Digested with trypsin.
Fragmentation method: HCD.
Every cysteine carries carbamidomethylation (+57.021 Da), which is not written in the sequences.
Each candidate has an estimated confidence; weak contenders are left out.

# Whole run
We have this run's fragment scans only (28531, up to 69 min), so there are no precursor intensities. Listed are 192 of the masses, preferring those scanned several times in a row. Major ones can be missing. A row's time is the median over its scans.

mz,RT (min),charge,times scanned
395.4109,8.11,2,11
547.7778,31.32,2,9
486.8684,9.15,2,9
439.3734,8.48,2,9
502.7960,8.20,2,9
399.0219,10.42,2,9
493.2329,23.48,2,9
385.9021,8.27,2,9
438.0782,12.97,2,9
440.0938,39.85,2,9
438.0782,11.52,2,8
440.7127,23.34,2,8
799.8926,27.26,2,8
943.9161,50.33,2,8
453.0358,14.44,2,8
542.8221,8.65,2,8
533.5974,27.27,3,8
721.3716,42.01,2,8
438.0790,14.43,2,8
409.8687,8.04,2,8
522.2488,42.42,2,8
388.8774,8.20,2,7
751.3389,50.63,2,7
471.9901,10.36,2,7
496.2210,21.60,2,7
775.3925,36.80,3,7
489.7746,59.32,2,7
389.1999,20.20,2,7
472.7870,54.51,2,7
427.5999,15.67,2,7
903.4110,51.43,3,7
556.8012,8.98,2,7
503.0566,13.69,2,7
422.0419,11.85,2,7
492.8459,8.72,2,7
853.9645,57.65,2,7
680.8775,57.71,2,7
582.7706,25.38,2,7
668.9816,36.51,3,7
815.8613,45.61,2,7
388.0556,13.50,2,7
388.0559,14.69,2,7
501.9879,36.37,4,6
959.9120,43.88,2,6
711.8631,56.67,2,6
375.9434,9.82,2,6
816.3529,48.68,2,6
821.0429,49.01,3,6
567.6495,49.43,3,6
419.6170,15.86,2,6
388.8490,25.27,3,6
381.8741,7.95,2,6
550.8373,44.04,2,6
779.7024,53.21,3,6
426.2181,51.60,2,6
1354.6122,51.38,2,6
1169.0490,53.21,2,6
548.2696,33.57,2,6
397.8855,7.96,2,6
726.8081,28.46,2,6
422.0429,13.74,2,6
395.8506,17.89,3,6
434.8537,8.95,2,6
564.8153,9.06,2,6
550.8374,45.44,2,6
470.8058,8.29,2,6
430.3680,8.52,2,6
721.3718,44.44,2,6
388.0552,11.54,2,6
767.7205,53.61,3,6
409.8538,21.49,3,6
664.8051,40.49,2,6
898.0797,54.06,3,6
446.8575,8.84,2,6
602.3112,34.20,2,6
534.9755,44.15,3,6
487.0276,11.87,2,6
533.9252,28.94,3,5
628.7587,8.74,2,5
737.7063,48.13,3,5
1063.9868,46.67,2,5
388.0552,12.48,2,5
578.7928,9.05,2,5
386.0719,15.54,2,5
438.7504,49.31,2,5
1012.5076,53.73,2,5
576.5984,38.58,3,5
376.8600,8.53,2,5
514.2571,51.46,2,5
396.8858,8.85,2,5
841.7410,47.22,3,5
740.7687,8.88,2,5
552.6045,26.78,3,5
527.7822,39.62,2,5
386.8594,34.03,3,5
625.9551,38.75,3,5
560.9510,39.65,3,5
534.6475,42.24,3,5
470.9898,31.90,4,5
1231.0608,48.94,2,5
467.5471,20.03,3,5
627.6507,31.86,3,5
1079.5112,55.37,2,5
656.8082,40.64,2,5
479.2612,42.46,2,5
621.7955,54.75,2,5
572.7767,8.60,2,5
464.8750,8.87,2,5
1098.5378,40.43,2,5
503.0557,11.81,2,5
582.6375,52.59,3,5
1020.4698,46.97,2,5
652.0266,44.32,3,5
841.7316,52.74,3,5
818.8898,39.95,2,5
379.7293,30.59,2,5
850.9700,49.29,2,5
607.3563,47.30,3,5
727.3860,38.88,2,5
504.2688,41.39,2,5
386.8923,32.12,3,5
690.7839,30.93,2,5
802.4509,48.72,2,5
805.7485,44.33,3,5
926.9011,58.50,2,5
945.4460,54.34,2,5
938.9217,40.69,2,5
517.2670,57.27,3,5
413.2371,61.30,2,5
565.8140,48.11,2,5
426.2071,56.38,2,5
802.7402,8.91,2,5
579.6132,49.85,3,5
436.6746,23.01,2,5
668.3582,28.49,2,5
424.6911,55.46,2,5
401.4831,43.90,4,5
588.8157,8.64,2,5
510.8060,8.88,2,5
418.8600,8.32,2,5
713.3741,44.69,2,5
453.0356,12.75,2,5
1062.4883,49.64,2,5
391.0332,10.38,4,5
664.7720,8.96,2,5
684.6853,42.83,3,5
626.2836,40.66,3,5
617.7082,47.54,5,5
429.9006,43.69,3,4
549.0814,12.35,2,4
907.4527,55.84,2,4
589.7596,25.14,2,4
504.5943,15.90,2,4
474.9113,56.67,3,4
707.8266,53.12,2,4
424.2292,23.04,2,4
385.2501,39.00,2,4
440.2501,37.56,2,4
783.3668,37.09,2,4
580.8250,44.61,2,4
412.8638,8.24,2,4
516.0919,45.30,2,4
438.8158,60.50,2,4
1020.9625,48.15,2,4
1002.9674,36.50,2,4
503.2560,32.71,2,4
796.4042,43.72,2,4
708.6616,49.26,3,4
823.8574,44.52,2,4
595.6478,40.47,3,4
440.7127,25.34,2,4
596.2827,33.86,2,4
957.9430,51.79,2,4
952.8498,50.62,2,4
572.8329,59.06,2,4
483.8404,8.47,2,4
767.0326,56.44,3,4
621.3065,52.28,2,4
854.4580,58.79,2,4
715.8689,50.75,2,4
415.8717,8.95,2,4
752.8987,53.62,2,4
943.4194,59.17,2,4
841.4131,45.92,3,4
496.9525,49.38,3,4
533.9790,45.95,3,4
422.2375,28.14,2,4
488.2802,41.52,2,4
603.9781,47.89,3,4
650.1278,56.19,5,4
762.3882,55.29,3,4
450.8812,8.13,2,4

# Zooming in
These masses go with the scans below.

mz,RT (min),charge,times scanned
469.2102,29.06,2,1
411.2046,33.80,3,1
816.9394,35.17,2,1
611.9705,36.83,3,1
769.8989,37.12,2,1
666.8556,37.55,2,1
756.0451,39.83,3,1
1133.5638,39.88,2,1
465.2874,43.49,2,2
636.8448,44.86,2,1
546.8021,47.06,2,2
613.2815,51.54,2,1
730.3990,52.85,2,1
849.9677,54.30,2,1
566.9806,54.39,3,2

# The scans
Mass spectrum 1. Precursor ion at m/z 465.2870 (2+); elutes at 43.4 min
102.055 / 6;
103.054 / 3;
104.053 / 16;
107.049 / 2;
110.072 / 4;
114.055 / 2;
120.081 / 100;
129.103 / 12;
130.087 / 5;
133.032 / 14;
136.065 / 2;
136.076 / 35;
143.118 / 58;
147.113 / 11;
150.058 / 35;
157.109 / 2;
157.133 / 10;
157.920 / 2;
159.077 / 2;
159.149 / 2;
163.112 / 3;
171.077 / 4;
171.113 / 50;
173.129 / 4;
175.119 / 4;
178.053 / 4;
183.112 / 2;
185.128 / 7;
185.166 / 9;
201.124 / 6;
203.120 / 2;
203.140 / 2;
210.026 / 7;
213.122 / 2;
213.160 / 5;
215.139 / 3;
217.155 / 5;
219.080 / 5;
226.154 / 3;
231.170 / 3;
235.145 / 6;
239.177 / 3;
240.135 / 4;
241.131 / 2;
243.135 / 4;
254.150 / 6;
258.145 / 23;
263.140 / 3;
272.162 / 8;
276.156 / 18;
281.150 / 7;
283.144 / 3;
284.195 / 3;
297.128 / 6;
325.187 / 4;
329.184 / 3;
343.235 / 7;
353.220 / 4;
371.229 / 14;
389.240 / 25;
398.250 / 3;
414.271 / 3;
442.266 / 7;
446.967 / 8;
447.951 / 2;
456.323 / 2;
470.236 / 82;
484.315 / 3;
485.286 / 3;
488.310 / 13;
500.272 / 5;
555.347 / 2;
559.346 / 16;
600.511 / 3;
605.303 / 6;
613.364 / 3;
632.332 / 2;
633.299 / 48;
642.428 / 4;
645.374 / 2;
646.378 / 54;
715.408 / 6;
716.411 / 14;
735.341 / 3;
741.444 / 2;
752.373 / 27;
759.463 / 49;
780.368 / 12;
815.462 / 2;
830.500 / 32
Explained peaks:
147.11,y(1)
276.16,y(2)
389.24,y(3)
488.31,y(4)
559.35,y(5)
646.38,y(6)
759.46,y(7)
830.50,y(8)
171.11,b(2)
284.20,b(3)
371.23,b(4)
442.27,b(5)
129.10,y(1)-H2O
130.09,y(1)-NH3
258.15,y(2)-H2O
741.44,y(7)-H2O
353.22,b(4)-H2O
143.12,a(2)
343.24,a(4)
414.27,a(5)
254.15,ALS-H2O internal
272.16,ALS internal
102.06,imm. E
Potential peptides:
* VALSAVLEK, 0.99

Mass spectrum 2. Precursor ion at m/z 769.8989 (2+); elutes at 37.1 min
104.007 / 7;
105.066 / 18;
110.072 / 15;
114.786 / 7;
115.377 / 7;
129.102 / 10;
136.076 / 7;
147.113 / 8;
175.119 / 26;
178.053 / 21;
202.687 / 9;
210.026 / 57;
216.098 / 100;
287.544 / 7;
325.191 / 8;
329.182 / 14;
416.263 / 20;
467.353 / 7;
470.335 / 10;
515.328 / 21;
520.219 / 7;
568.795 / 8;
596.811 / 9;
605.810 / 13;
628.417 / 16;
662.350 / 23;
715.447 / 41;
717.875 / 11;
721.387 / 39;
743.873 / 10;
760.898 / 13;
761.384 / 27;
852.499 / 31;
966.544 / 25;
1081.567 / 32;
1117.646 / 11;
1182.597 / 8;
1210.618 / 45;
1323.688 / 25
Explained peaks:
175.12,y(1)
416.26,y(3)
515.33,y(4)
628.42,y(5)
715.45,y(6)
852.50,y(7)
966.54,y(8)
1081.57,y(9)
1210.62,y(10)
605.81,y(10)++
1323.69,y(11)
662.35,y(11)++
216.10,b(2)
329.18,b(3)
596.81,y(10)-H2O++
717.88,y(12)-NH3++
760.90,parent-H2O++
761.38,parent-NH3++
110.07,imm. H
Potential peptides:
* SQIEDNHSIVQLR, 0.99

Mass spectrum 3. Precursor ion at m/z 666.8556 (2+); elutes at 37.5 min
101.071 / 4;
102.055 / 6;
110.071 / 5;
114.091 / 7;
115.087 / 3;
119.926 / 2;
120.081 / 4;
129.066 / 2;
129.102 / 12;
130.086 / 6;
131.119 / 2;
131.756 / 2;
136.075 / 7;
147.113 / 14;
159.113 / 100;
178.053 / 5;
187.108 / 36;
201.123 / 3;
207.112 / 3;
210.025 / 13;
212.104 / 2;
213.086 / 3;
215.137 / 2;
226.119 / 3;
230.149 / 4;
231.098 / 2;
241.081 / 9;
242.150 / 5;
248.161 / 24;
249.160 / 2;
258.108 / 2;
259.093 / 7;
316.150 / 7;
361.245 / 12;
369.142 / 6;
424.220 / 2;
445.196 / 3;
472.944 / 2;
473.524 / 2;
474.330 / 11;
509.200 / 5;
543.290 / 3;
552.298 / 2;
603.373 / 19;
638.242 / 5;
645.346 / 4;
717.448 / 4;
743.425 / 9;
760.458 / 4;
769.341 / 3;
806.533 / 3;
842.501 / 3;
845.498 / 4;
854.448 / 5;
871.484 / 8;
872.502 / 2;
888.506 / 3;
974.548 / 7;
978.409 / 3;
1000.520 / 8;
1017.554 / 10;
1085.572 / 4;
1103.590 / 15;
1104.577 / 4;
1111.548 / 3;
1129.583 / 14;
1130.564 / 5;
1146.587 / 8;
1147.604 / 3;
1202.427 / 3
Explained peaks:
147.11,y(1)
248.16,y(2)
361.25,y(3)
474.33,y(4)
603.37,y(5)
760.46,y(6)
888.51,y(7)
1017.55,y(8)
187.11,b(2)
316.15,b(3)
445.20,b(4)
129.10,y(1)-H2O
130.09,y(1)-NH3
230.15,y(2)-H2O
743.43,y(6)-NH3
871.48,y(7)-NH3
1129.58,y(9)-NH3
159.11,a(2)
215.14,LT internal
231.10,EE-CO internal
241.08,EE-H2O internal
258.11,EQ internal
259.09,EE internal
101.07,imm. Q
102.06,imm. E
Potential peptides:
* SVEEQR[Deamidated]ELLTK, 0.90

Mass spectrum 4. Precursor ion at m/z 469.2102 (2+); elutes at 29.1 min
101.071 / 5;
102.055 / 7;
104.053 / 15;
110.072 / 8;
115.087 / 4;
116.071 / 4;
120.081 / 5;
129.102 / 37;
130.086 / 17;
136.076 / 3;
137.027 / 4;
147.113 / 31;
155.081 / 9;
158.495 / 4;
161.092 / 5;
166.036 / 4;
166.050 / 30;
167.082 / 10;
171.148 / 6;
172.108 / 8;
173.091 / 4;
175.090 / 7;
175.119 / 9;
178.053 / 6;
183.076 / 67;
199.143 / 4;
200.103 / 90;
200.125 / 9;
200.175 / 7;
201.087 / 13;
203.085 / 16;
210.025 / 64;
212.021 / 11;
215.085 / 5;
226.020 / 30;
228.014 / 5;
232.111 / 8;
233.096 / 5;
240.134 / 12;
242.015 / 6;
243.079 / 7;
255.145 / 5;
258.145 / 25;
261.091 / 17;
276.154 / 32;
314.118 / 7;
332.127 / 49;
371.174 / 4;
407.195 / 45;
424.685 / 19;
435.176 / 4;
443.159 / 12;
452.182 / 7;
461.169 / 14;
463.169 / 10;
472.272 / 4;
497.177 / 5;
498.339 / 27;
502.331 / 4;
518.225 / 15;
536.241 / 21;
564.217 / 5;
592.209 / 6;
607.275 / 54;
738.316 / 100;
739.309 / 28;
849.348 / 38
Explained peaks:
147.11,y(1)
276.15,y(2)
407.20,y(3)
536.24,y(4)
607.28,y(5)
738.32,y(6)
200.10,b(2)
129.10,y(1)-H2O
130.09,y(1)-NH3
258.15,y(2)-H2O
518.23,y(4)-H2O
849.35,y(7)-NH3
424.69,y(7)-H2O++
183.08,b(2)-NH3
314.12,b(3)-NH3
172.11,a(2)
173.09,AE-CO internal
175.09,MA-CO internal
201.09,AE internal
203.09,MA internal
233.10,EM-CO internal
243.08,EM-H2O internal
261.09,EM internal
332.13,MAE internal
461.17,AEME internal
463.17,MAEM internal
101.07,imm. Q
102.06,imm. E
104.05,imm. M
Potential peptides:
* AQMAEMEK, 0.99

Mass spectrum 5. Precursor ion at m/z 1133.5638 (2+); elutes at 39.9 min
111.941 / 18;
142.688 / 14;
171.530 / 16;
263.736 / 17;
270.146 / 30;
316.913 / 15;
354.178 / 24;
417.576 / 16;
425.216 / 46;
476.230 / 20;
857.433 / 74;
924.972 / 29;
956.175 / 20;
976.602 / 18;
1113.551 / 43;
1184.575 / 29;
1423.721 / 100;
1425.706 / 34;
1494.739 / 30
Explained peaks:
476.23,y(4)
857.43,y(9)
1113.55,y(13)
1184.58,y(14)
1423.72,y(17)
1494.74,y(18)
270.15,b(3)-H2O
Potential peptides:
* LSSMPAGGAAPAAAGGAAPAAAAAEEK, 0.60
* none of these, 0.40

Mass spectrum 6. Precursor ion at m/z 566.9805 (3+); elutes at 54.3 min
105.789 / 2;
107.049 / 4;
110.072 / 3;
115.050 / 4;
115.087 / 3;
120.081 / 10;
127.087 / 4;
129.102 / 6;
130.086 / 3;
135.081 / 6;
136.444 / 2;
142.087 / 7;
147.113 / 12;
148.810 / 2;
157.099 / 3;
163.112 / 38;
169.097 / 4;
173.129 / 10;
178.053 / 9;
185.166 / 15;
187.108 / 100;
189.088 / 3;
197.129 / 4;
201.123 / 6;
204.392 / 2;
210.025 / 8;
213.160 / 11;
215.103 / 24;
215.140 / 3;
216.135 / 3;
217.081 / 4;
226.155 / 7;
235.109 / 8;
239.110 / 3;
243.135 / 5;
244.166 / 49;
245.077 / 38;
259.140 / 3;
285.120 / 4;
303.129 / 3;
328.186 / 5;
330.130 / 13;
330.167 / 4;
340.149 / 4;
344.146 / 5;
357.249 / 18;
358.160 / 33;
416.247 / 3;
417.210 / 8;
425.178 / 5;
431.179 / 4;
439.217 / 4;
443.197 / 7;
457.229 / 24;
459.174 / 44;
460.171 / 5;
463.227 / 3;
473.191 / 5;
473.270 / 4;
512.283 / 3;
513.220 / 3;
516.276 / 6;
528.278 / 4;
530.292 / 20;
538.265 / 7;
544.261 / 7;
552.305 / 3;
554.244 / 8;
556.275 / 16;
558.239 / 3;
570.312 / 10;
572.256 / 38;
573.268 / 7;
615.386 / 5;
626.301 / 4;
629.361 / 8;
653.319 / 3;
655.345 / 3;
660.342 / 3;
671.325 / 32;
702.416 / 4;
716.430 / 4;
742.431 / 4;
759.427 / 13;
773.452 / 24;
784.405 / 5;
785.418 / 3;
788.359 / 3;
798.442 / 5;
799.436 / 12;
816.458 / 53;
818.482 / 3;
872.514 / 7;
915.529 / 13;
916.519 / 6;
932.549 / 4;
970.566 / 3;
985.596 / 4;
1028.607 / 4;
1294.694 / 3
Explained peaks:
147.11,y(1)
244.17,y(2)
357.25,y(3)
615.39,y(5)
702.42,y(6)
816.46,y(8)
915.53,y(9)
1028.61,y(10)
215.10,b(2)
330.13,b(3)
459.17,b(4)
572.26,b(5)
671.33,b(6)
784.41,b(7)
129.10,y(1)-H2O
130.09,y(1)-NH3
226.16,y(2)-H2O
798.44,y(8)-H2O
799.44,y(8)-NH3
554.24,b(5)-H2O
653.32,b(6)-H2O
187.11,a(2)
431.18,a(4)
544.26,a(5)
115.05,GG internal
157.10,VG internal
185.17,IV-CO internal
189.09,ST internal
213.16,IV internal
215.14,EI-CO internal
217.08,DE-CO internal
243.14,EI internal
245.08,DE internal
259.14,TR[Deamidated] internal
303.13,GGST internal
340.15,DEI-H2O internal
344.15,VDE internal
358.16,DEI internal
457.23,VDEI internal
Potential peptides:
* DVDEIVLVGGSTR[Deamidated]IPK, 0.90

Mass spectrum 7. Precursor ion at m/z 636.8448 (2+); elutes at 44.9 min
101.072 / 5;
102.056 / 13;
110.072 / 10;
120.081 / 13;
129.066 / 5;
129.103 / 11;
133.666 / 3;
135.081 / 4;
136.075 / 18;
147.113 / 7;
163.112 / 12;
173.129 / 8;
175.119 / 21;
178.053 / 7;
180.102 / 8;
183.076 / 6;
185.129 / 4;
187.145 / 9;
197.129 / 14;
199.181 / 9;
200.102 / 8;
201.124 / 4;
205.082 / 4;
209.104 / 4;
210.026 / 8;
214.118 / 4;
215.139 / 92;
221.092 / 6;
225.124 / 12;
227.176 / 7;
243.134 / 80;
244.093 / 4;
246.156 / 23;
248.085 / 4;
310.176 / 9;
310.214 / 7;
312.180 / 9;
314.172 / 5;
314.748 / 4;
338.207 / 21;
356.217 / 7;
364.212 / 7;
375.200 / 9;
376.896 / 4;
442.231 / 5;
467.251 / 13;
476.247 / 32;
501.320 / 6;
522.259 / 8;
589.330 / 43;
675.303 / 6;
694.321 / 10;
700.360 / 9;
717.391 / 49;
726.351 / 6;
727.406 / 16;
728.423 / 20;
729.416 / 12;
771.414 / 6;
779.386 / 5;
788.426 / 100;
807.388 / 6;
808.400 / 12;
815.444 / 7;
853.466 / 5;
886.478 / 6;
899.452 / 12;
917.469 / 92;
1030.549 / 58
Explained peaks:
175.12,y(1)
246.16,y(2)
375.20,y(3)
476.25,y(4)
589.33,y(5)
717.39,y(6)
788.43,y(7)
917.47,y(8)
1030.55,y(9)
243.13,b(2)
356.22,b(3)
700.36,y(6)-NH3
899.45,y(8)-H2O
225.12,b(2)-H2O
338.21,b(3)-H2O
467.25,b(4)-H2O
102.06,a(1)
215.14,a(2)
199.18,LL-CO internal
200.10,AQ internal
227.18,LL internal
314.17,LEA internal
442.23,LEAQ internal
101.07,imm. Q
Potential peptides:
* ELLEAQLTEAR, 0.99

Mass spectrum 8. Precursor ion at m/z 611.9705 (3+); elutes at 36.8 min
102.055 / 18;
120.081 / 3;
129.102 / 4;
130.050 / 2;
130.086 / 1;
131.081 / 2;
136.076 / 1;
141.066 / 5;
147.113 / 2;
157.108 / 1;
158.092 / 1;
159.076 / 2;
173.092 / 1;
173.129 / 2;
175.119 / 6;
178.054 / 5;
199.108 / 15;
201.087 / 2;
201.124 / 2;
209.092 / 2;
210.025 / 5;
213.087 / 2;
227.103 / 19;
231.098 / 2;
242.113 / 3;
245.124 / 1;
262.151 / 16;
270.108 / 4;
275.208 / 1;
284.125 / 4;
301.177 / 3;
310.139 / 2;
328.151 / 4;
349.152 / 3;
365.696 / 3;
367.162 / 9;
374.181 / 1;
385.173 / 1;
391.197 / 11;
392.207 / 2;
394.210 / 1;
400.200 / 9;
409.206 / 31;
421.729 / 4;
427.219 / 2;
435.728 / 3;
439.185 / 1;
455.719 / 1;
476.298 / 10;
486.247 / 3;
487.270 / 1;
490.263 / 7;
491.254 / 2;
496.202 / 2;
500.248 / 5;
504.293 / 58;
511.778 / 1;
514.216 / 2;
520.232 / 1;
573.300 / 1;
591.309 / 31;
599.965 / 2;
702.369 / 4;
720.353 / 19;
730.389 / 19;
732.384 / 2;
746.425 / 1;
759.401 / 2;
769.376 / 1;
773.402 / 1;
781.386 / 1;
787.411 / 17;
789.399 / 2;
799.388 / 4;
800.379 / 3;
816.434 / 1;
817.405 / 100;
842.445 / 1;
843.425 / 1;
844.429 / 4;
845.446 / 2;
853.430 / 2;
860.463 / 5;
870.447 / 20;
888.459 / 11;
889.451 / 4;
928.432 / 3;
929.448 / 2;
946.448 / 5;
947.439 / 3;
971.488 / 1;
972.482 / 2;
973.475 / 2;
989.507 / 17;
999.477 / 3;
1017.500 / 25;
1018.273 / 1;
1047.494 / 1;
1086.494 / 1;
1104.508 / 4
Explained peaks:
175.12,y(1)
262.15,y(2)
391.20,y(3)
490.26,y(4)
591.31,y(5)
720.35,y(6)
817.41,y(7)
409.21,y(7)++
946.45,y(8)
1047.49,y(9)
1104.51,y(10)
504.29,b(4)
301.18,b(5)++
730.39,b(6)
365.70,b(6)++
787.41,b(7)
394.21,b(7)++
888.46,b(8)
1017.50,b(9)
157.11,y(1)-H2O
158.09,y(1)-NH3
245.12,y(2)-NH3
573.30,y(5)-H2O
799.39,y(7)-H2O
800.38,y(7)-NH3
400.20,y(7)-H2O++
928.43,y(8)-H2O
374.18,b(3)-NH3
487.27,b(4)-NH3
870.45,b(8)-H2O
435.73,b(8)-H2O++
500.25,b(9)-H2O++
476.30,a(4)
860.46,a(8)
989.51,a(9)
131.08,GT-CO internal
141.07,GT-H2O internal
159.08,GT internal
173.13,TV-CO internal
199.11,PE-CO internal
201.12,TV internal
209.09,PE-H2O internal
213.09,TE-H2O internal
227.10,PE internal
231.10,TE internal
284.13,PEG internal
310.14,TEP-H2O internal
328.15,TEP internal
385.17,PEGT internal
427.22,PETV internal
514.22,PEGTE internal
102.06,imm. E
136.08,imm. Y
Potential peptides:
* RYALPEGTEPETVESR, 0.99

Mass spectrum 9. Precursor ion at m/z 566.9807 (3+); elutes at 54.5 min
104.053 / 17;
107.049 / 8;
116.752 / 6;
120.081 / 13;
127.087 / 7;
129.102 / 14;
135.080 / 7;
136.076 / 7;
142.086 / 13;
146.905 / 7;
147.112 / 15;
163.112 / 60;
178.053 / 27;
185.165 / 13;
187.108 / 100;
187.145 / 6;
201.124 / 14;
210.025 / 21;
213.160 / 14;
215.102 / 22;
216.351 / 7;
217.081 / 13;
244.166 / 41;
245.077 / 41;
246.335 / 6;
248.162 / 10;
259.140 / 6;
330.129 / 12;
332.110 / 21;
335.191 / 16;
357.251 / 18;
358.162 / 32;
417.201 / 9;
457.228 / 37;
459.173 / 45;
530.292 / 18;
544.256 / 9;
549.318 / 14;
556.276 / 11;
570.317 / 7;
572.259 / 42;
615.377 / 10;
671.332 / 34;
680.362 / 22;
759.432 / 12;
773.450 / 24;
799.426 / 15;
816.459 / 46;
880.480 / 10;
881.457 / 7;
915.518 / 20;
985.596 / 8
Same precursor as scan 6 and at about the same time. Recurring here: scan 6's b(5), b(6), y(1), y(2), y(3), y(5), y(8) and y(9).
Explained peaks:
147.11,y(1)
244.17,y(2)
357.25,y(3)
615.38,y(5)
759.43,y(7)
816.46,y(8)
915.52,y(9)
215.10,b(2)
330.13,b(3)
459.17,b(4)
572.26,b(5)
671.33,b(6)
129.10,y(1)-H2O
799.43,y(8)-NH3
187.11,a(2)
185.17,IV-CO internal
213.16,IV internal
217.08,DE-CO internal
245.08,DE internal
259.14,TR[Deamidated] internal
358.16,DEI internal
457.23,VDEI internal
Potential peptides:
* DVDEIVLVGGSTR[Deamidated]IPK, 0.90

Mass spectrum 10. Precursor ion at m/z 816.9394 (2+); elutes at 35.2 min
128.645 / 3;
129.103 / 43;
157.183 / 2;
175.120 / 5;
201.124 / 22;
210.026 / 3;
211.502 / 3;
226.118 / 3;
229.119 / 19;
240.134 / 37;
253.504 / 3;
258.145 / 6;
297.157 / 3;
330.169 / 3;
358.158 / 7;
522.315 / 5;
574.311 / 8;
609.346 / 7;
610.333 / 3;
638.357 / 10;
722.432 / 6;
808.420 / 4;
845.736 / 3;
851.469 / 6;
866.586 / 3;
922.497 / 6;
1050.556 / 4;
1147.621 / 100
Explained peaks:
175.12,y(1)
522.32,y(4)
609.35,y(5)
722.43,y(6)
851.47,y(7)
922.50,y(8)
1050.56,y(9)
1147.62,y(10)
574.31,y(10)++
638.36,y(11)++
229.12,b(2)
358.16,b(3)
201.12,a(2)
330.17,a(3)
808.42,parent-NH3++
226.12,PQ internal
240.13,EK-H2O internal
258.15,EK internal
297.16,PQA internal
Potential peptides:
* DIEKPQAEISPIHR, 0.99

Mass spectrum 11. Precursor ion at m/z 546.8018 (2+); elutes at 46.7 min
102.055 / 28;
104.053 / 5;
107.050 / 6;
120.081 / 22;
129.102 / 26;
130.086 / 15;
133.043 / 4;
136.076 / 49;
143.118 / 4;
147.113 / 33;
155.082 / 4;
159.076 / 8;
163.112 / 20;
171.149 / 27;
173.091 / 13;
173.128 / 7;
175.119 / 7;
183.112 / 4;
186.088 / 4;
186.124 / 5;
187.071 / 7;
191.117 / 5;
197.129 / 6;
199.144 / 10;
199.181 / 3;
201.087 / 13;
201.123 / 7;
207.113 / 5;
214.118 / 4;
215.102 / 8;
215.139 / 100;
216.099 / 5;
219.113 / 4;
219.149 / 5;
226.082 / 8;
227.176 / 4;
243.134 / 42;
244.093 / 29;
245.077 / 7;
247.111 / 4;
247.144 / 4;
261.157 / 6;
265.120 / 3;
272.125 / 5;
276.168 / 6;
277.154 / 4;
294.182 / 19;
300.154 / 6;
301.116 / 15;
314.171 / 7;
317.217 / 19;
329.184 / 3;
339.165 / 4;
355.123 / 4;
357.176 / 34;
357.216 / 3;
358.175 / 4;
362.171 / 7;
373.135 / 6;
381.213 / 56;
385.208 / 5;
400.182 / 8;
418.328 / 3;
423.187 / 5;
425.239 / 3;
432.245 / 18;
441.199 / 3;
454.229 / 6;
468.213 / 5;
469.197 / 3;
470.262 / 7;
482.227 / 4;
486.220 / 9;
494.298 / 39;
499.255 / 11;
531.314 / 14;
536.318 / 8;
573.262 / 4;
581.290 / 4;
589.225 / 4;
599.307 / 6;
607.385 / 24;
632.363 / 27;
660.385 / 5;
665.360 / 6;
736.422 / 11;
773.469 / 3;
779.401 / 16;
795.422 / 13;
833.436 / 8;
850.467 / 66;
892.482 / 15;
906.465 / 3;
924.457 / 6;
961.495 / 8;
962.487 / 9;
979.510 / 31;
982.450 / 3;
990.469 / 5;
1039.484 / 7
Explained peaks:
147.11,y(1)
294.18,y(2)
381.21,y(3)
494.30,y(4)
607.39,y(5)
736.42,y(6)
850.47,y(7)
979.51,y(8)
243.13,b(2)
357.18,b(3)
486.22,b(4)
599.31,b(5)
129.10,y(1)-H2O
130.09,y(1)-NH3
276.17,y(2)-H2O
277.15,y(2)-NH3
833.44,y(7)-NH3
961.50,y(8)-H2O
962.49,y(8)-NH3
339.17,b(3)-H2O
468.21,b(4)-H2O
469.20,b(4)-NH3
581.29,b(5)-H2O
215.14,a(2)
329.18,a(3)
173.13,IS-CO internal
183.11,IS-H2O internal
199.18,II-CO internal
201.12,IS internal
216.10,EN-CO internal
226.08,EN-H2O internal
227.18,II internal
244.09,EN internal
355.12,ENE-H2O internal
373.14,ENE internal
470.26,NEII internal
102.06,imm. E
120.08,imm. F
Potential peptides:
* LENEIISFK, 0.99
Probably mixed in: VVDANVDEYTVDGLK (3+, m/z 546.27): b(2) 199.14, b(3) 314.17, y(3) 317.22, b(4) 385.21, y(4) 432.25, y(5) 531.31, y(6) 632.36, y(7) 795.42

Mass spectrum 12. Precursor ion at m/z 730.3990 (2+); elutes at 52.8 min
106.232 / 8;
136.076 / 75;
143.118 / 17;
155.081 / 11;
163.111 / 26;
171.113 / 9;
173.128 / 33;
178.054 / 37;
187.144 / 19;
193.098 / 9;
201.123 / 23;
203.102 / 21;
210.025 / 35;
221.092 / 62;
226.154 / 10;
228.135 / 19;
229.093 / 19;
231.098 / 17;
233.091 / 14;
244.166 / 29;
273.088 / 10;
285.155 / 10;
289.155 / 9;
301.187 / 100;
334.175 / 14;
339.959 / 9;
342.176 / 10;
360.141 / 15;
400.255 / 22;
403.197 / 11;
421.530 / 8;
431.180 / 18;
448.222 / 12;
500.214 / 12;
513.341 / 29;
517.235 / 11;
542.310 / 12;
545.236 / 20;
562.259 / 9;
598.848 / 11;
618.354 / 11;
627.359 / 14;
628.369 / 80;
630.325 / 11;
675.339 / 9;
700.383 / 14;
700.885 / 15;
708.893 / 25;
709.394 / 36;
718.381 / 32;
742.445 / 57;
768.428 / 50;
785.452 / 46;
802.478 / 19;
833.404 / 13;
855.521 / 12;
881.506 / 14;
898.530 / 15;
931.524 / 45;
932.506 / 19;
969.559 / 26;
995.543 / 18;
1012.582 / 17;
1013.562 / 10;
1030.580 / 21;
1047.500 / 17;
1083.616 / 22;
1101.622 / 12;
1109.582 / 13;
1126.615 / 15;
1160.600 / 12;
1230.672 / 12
Explained peaks:
244.17,y(2)
301.19,y(3)
400.26,y(4)
513.34,y(5)
628.37,y(6)
785.45,y(7)
898.53,y(8)
1012.58,y(9)
1126.62,y(10)
221.09,b(2)
334.18,b(3)
448.22,b(4)
562.26,b(5)
675.34,b(6)
226.15,y(2)-H2O
768.43,y(7)-NH3
881.51,y(8)-NH3
995.54,y(9)-NH3
1109.58,y(10)-NH3
545.24,b(5)-NH3
193.10,a(2)
143.12,GL-CO internal
155.08,GP internal
171.11,GL internal
228.14,LN internal
229.09,NN internal
285.16,GLN internal
342.18,LNN internal
136.08,imm. Y
Potential peptides:
* YGLNNIR[Deamidated]DLVGPK, 0.90

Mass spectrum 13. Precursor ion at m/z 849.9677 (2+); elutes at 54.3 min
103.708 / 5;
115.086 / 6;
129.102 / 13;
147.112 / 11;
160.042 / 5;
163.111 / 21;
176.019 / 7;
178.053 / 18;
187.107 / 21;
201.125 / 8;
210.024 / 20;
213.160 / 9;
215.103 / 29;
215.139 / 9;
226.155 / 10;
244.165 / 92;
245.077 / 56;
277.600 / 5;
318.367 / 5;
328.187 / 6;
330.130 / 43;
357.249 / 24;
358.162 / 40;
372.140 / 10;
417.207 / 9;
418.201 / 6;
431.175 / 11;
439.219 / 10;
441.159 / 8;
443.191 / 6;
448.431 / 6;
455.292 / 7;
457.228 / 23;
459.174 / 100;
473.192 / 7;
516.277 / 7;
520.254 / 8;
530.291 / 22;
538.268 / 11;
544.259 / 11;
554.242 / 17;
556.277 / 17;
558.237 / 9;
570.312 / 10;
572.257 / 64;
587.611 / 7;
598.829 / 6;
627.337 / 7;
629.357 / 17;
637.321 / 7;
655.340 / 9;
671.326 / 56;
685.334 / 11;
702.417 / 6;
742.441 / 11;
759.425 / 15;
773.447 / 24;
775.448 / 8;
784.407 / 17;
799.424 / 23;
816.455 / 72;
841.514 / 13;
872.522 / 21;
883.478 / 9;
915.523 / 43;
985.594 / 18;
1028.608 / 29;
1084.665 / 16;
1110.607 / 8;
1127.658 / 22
Same neutral mass as scan 9, in a different charge state and at about the same time. Shared peaks include scan 9's b(5), b(6), y(1), y(2), y(3), y(7), y(8) and y(9).
Explained peaks:
147.11,y(1)
244.17,y(2)
357.25,y(3)
702.42,y(6)
759.43,y(7)
816.46,y(8)
915.52,y(9)
1028.61,y(10)
215.10,b(2)
330.13,b(3)
459.17,b(4)
572.26,b(5)
671.33,b(6)
784.41,b(7)
883.48,b(8)
129.10,y(1)-H2O
226.16,y(2)-H2O
799.42,y(8)-NH3
441.16,b(4)-H2O
554.24,b(5)-H2O
187.11,a(2)
431.18,a(4)
544.26,a(5)
213.16,IV internal
245.08,DE internal
358.16,DEI internal
457.23,VDEI internal
Potential peptides:
* DVDEIVLVGGSTR[Deamidated]IPK, 0.90

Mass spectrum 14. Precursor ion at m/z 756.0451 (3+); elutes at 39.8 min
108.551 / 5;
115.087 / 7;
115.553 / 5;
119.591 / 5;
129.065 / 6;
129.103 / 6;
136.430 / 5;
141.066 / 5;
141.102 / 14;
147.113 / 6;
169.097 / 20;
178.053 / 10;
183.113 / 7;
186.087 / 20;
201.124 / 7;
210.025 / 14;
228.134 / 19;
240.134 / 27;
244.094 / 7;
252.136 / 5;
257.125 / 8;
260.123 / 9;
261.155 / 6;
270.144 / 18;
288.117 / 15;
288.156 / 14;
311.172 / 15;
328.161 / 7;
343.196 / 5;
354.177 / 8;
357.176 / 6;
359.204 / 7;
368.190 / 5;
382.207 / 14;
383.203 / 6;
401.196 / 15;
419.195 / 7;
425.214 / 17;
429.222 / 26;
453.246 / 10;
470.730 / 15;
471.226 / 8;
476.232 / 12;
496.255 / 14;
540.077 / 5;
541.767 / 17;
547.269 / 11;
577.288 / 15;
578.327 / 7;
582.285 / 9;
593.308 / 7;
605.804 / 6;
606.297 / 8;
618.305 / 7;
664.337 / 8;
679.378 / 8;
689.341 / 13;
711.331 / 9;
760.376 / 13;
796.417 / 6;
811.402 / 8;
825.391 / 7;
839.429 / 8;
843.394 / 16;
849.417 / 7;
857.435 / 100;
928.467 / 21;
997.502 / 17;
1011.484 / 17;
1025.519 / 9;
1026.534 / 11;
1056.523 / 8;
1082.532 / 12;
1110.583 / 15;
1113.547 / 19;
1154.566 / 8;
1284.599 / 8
Explained peaks:
147.11,y(1)
476.23,y(4)
547.27,y(5)
618.31,y(6)
689.34,y(7)
760.38,y(8)
857.44,y(9)
429.22,y(9)++
928.47,y(10)
1056.52,y(12)
1113.55,y(13)
201.12,b(2)
288.16,b(3)
419.20,b(4)
843.39,b(10)
1011.48,b(12)
1082.53,b(13)
129.10,y(1)-H2O
839.43,y(9)-H2O
183.11,b(2)-H2O
270.14,b(3)-H2O
825.39,b(10)-H2O
186.09,AGG internal
240.13,AAP internal
257.13,AGGA internal
311.17,AAPA internal
354.18,PAGGA internal
368.19,PAAAG internal
382.21,PAAAA internal
425.21,PAGGAA internal
453.25,PAAAAA internal
Potential peptides:
* LSSMPAGGAAPAAAGGAAPAAAAAEEK, 0.99

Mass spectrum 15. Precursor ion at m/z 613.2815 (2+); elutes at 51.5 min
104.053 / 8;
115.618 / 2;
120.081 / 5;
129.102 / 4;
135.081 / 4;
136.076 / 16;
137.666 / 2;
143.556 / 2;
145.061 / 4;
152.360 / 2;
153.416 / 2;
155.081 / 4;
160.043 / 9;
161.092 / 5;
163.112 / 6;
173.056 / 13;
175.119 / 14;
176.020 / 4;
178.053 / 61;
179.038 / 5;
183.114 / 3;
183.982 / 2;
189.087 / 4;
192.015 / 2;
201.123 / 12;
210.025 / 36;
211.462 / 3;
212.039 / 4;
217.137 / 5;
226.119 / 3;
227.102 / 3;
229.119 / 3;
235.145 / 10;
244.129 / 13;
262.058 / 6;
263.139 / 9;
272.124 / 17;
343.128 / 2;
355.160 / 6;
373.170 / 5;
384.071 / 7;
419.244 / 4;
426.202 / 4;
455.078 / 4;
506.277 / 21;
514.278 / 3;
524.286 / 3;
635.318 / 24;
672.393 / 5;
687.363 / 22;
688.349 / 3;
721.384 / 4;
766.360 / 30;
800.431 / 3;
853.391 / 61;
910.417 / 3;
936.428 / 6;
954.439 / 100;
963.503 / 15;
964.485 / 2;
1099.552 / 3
Explained peaks:
175.12,y(1)
419.24,y(3)
506.28,y(4)
635.32,y(5)
766.36,y(6)
853.39,y(7)
954.44,y(8)
173.06,b(2)
272.12,b(3)
373.17,b(4)
936.43,y(8)-H2O
355.16,b(4)-H2O
145.06,a(2)
244.13,a(3)
161.09,TS-CO internal
183.11,VT-H2O internal
189.09,TS internal
201.12,VT internal
104.05,imm. M
Potential peptides:
* DGVTSMESMLR, 0.99

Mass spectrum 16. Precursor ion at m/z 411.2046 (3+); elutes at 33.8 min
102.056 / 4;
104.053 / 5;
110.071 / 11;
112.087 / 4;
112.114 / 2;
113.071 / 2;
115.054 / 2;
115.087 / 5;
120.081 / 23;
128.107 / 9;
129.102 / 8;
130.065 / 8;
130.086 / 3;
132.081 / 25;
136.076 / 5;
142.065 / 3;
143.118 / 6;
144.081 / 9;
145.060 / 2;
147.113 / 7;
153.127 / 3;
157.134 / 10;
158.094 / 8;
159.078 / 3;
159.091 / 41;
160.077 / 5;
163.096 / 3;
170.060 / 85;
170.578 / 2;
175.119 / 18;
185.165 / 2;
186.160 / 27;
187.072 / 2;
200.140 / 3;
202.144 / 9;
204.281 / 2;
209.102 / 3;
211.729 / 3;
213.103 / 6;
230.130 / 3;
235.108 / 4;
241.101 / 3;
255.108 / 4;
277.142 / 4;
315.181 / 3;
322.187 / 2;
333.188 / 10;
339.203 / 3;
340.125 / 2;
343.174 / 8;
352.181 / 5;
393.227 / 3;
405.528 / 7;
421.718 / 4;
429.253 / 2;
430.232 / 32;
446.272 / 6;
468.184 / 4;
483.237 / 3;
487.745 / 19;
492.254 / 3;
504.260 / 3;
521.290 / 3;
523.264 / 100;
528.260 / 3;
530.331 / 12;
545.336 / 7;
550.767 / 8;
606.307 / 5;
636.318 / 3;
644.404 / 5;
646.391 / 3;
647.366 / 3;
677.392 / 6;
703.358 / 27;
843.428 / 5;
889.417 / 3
Explained peaks:
175.12,y(1)
333.19,y(3)
446.27,y(4)
606.31,y(5)
703.36,y(6)
352.18,y(6)++
430.23,y(7)++
487.75,y(8)++
523.26,y(9)++
158.09,y(1)-NH3
315.18,y(3)-H2O
343.17,y(6)-H2O++
421.72,y(7)-NH3++
230.13,a(2)
405.53,parent-NH3+++
159.08,GT internal
187.07,AD internal
112.09,imm. R-NH3
159.09,imm. W
Potential peptides:
* WADRPCLGTR, 0.99

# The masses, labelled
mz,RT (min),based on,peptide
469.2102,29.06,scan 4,AQMAEMEK
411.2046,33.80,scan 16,WADRPCLGTR
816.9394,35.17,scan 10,DIEKPQAEISPIHR
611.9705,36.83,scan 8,RYALPEGTEPETVESR
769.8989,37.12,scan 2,SQIEDNHSIVQLR
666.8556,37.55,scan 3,SVEEQR[Deamidated]ELLTK
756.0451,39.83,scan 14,LSSMPAGGAAPAAAGGAAPAAAAAEEK
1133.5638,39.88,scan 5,LSSMPAGGAAPAAAGGAAPAAAAAEEK (uncertain)
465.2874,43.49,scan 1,VALSAVLEK
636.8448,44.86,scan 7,ELLEAQLTEAR
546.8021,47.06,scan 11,LENEIISFK
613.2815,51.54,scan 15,DGVTSMESMLR
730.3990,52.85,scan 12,YGLNNIR[Deamidated]DLVGPK
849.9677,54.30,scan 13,DVDEIVLVGGSTR[Deamidated]IPK
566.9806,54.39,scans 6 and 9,DVDEIVLVGGSTR[Deamidated]IPK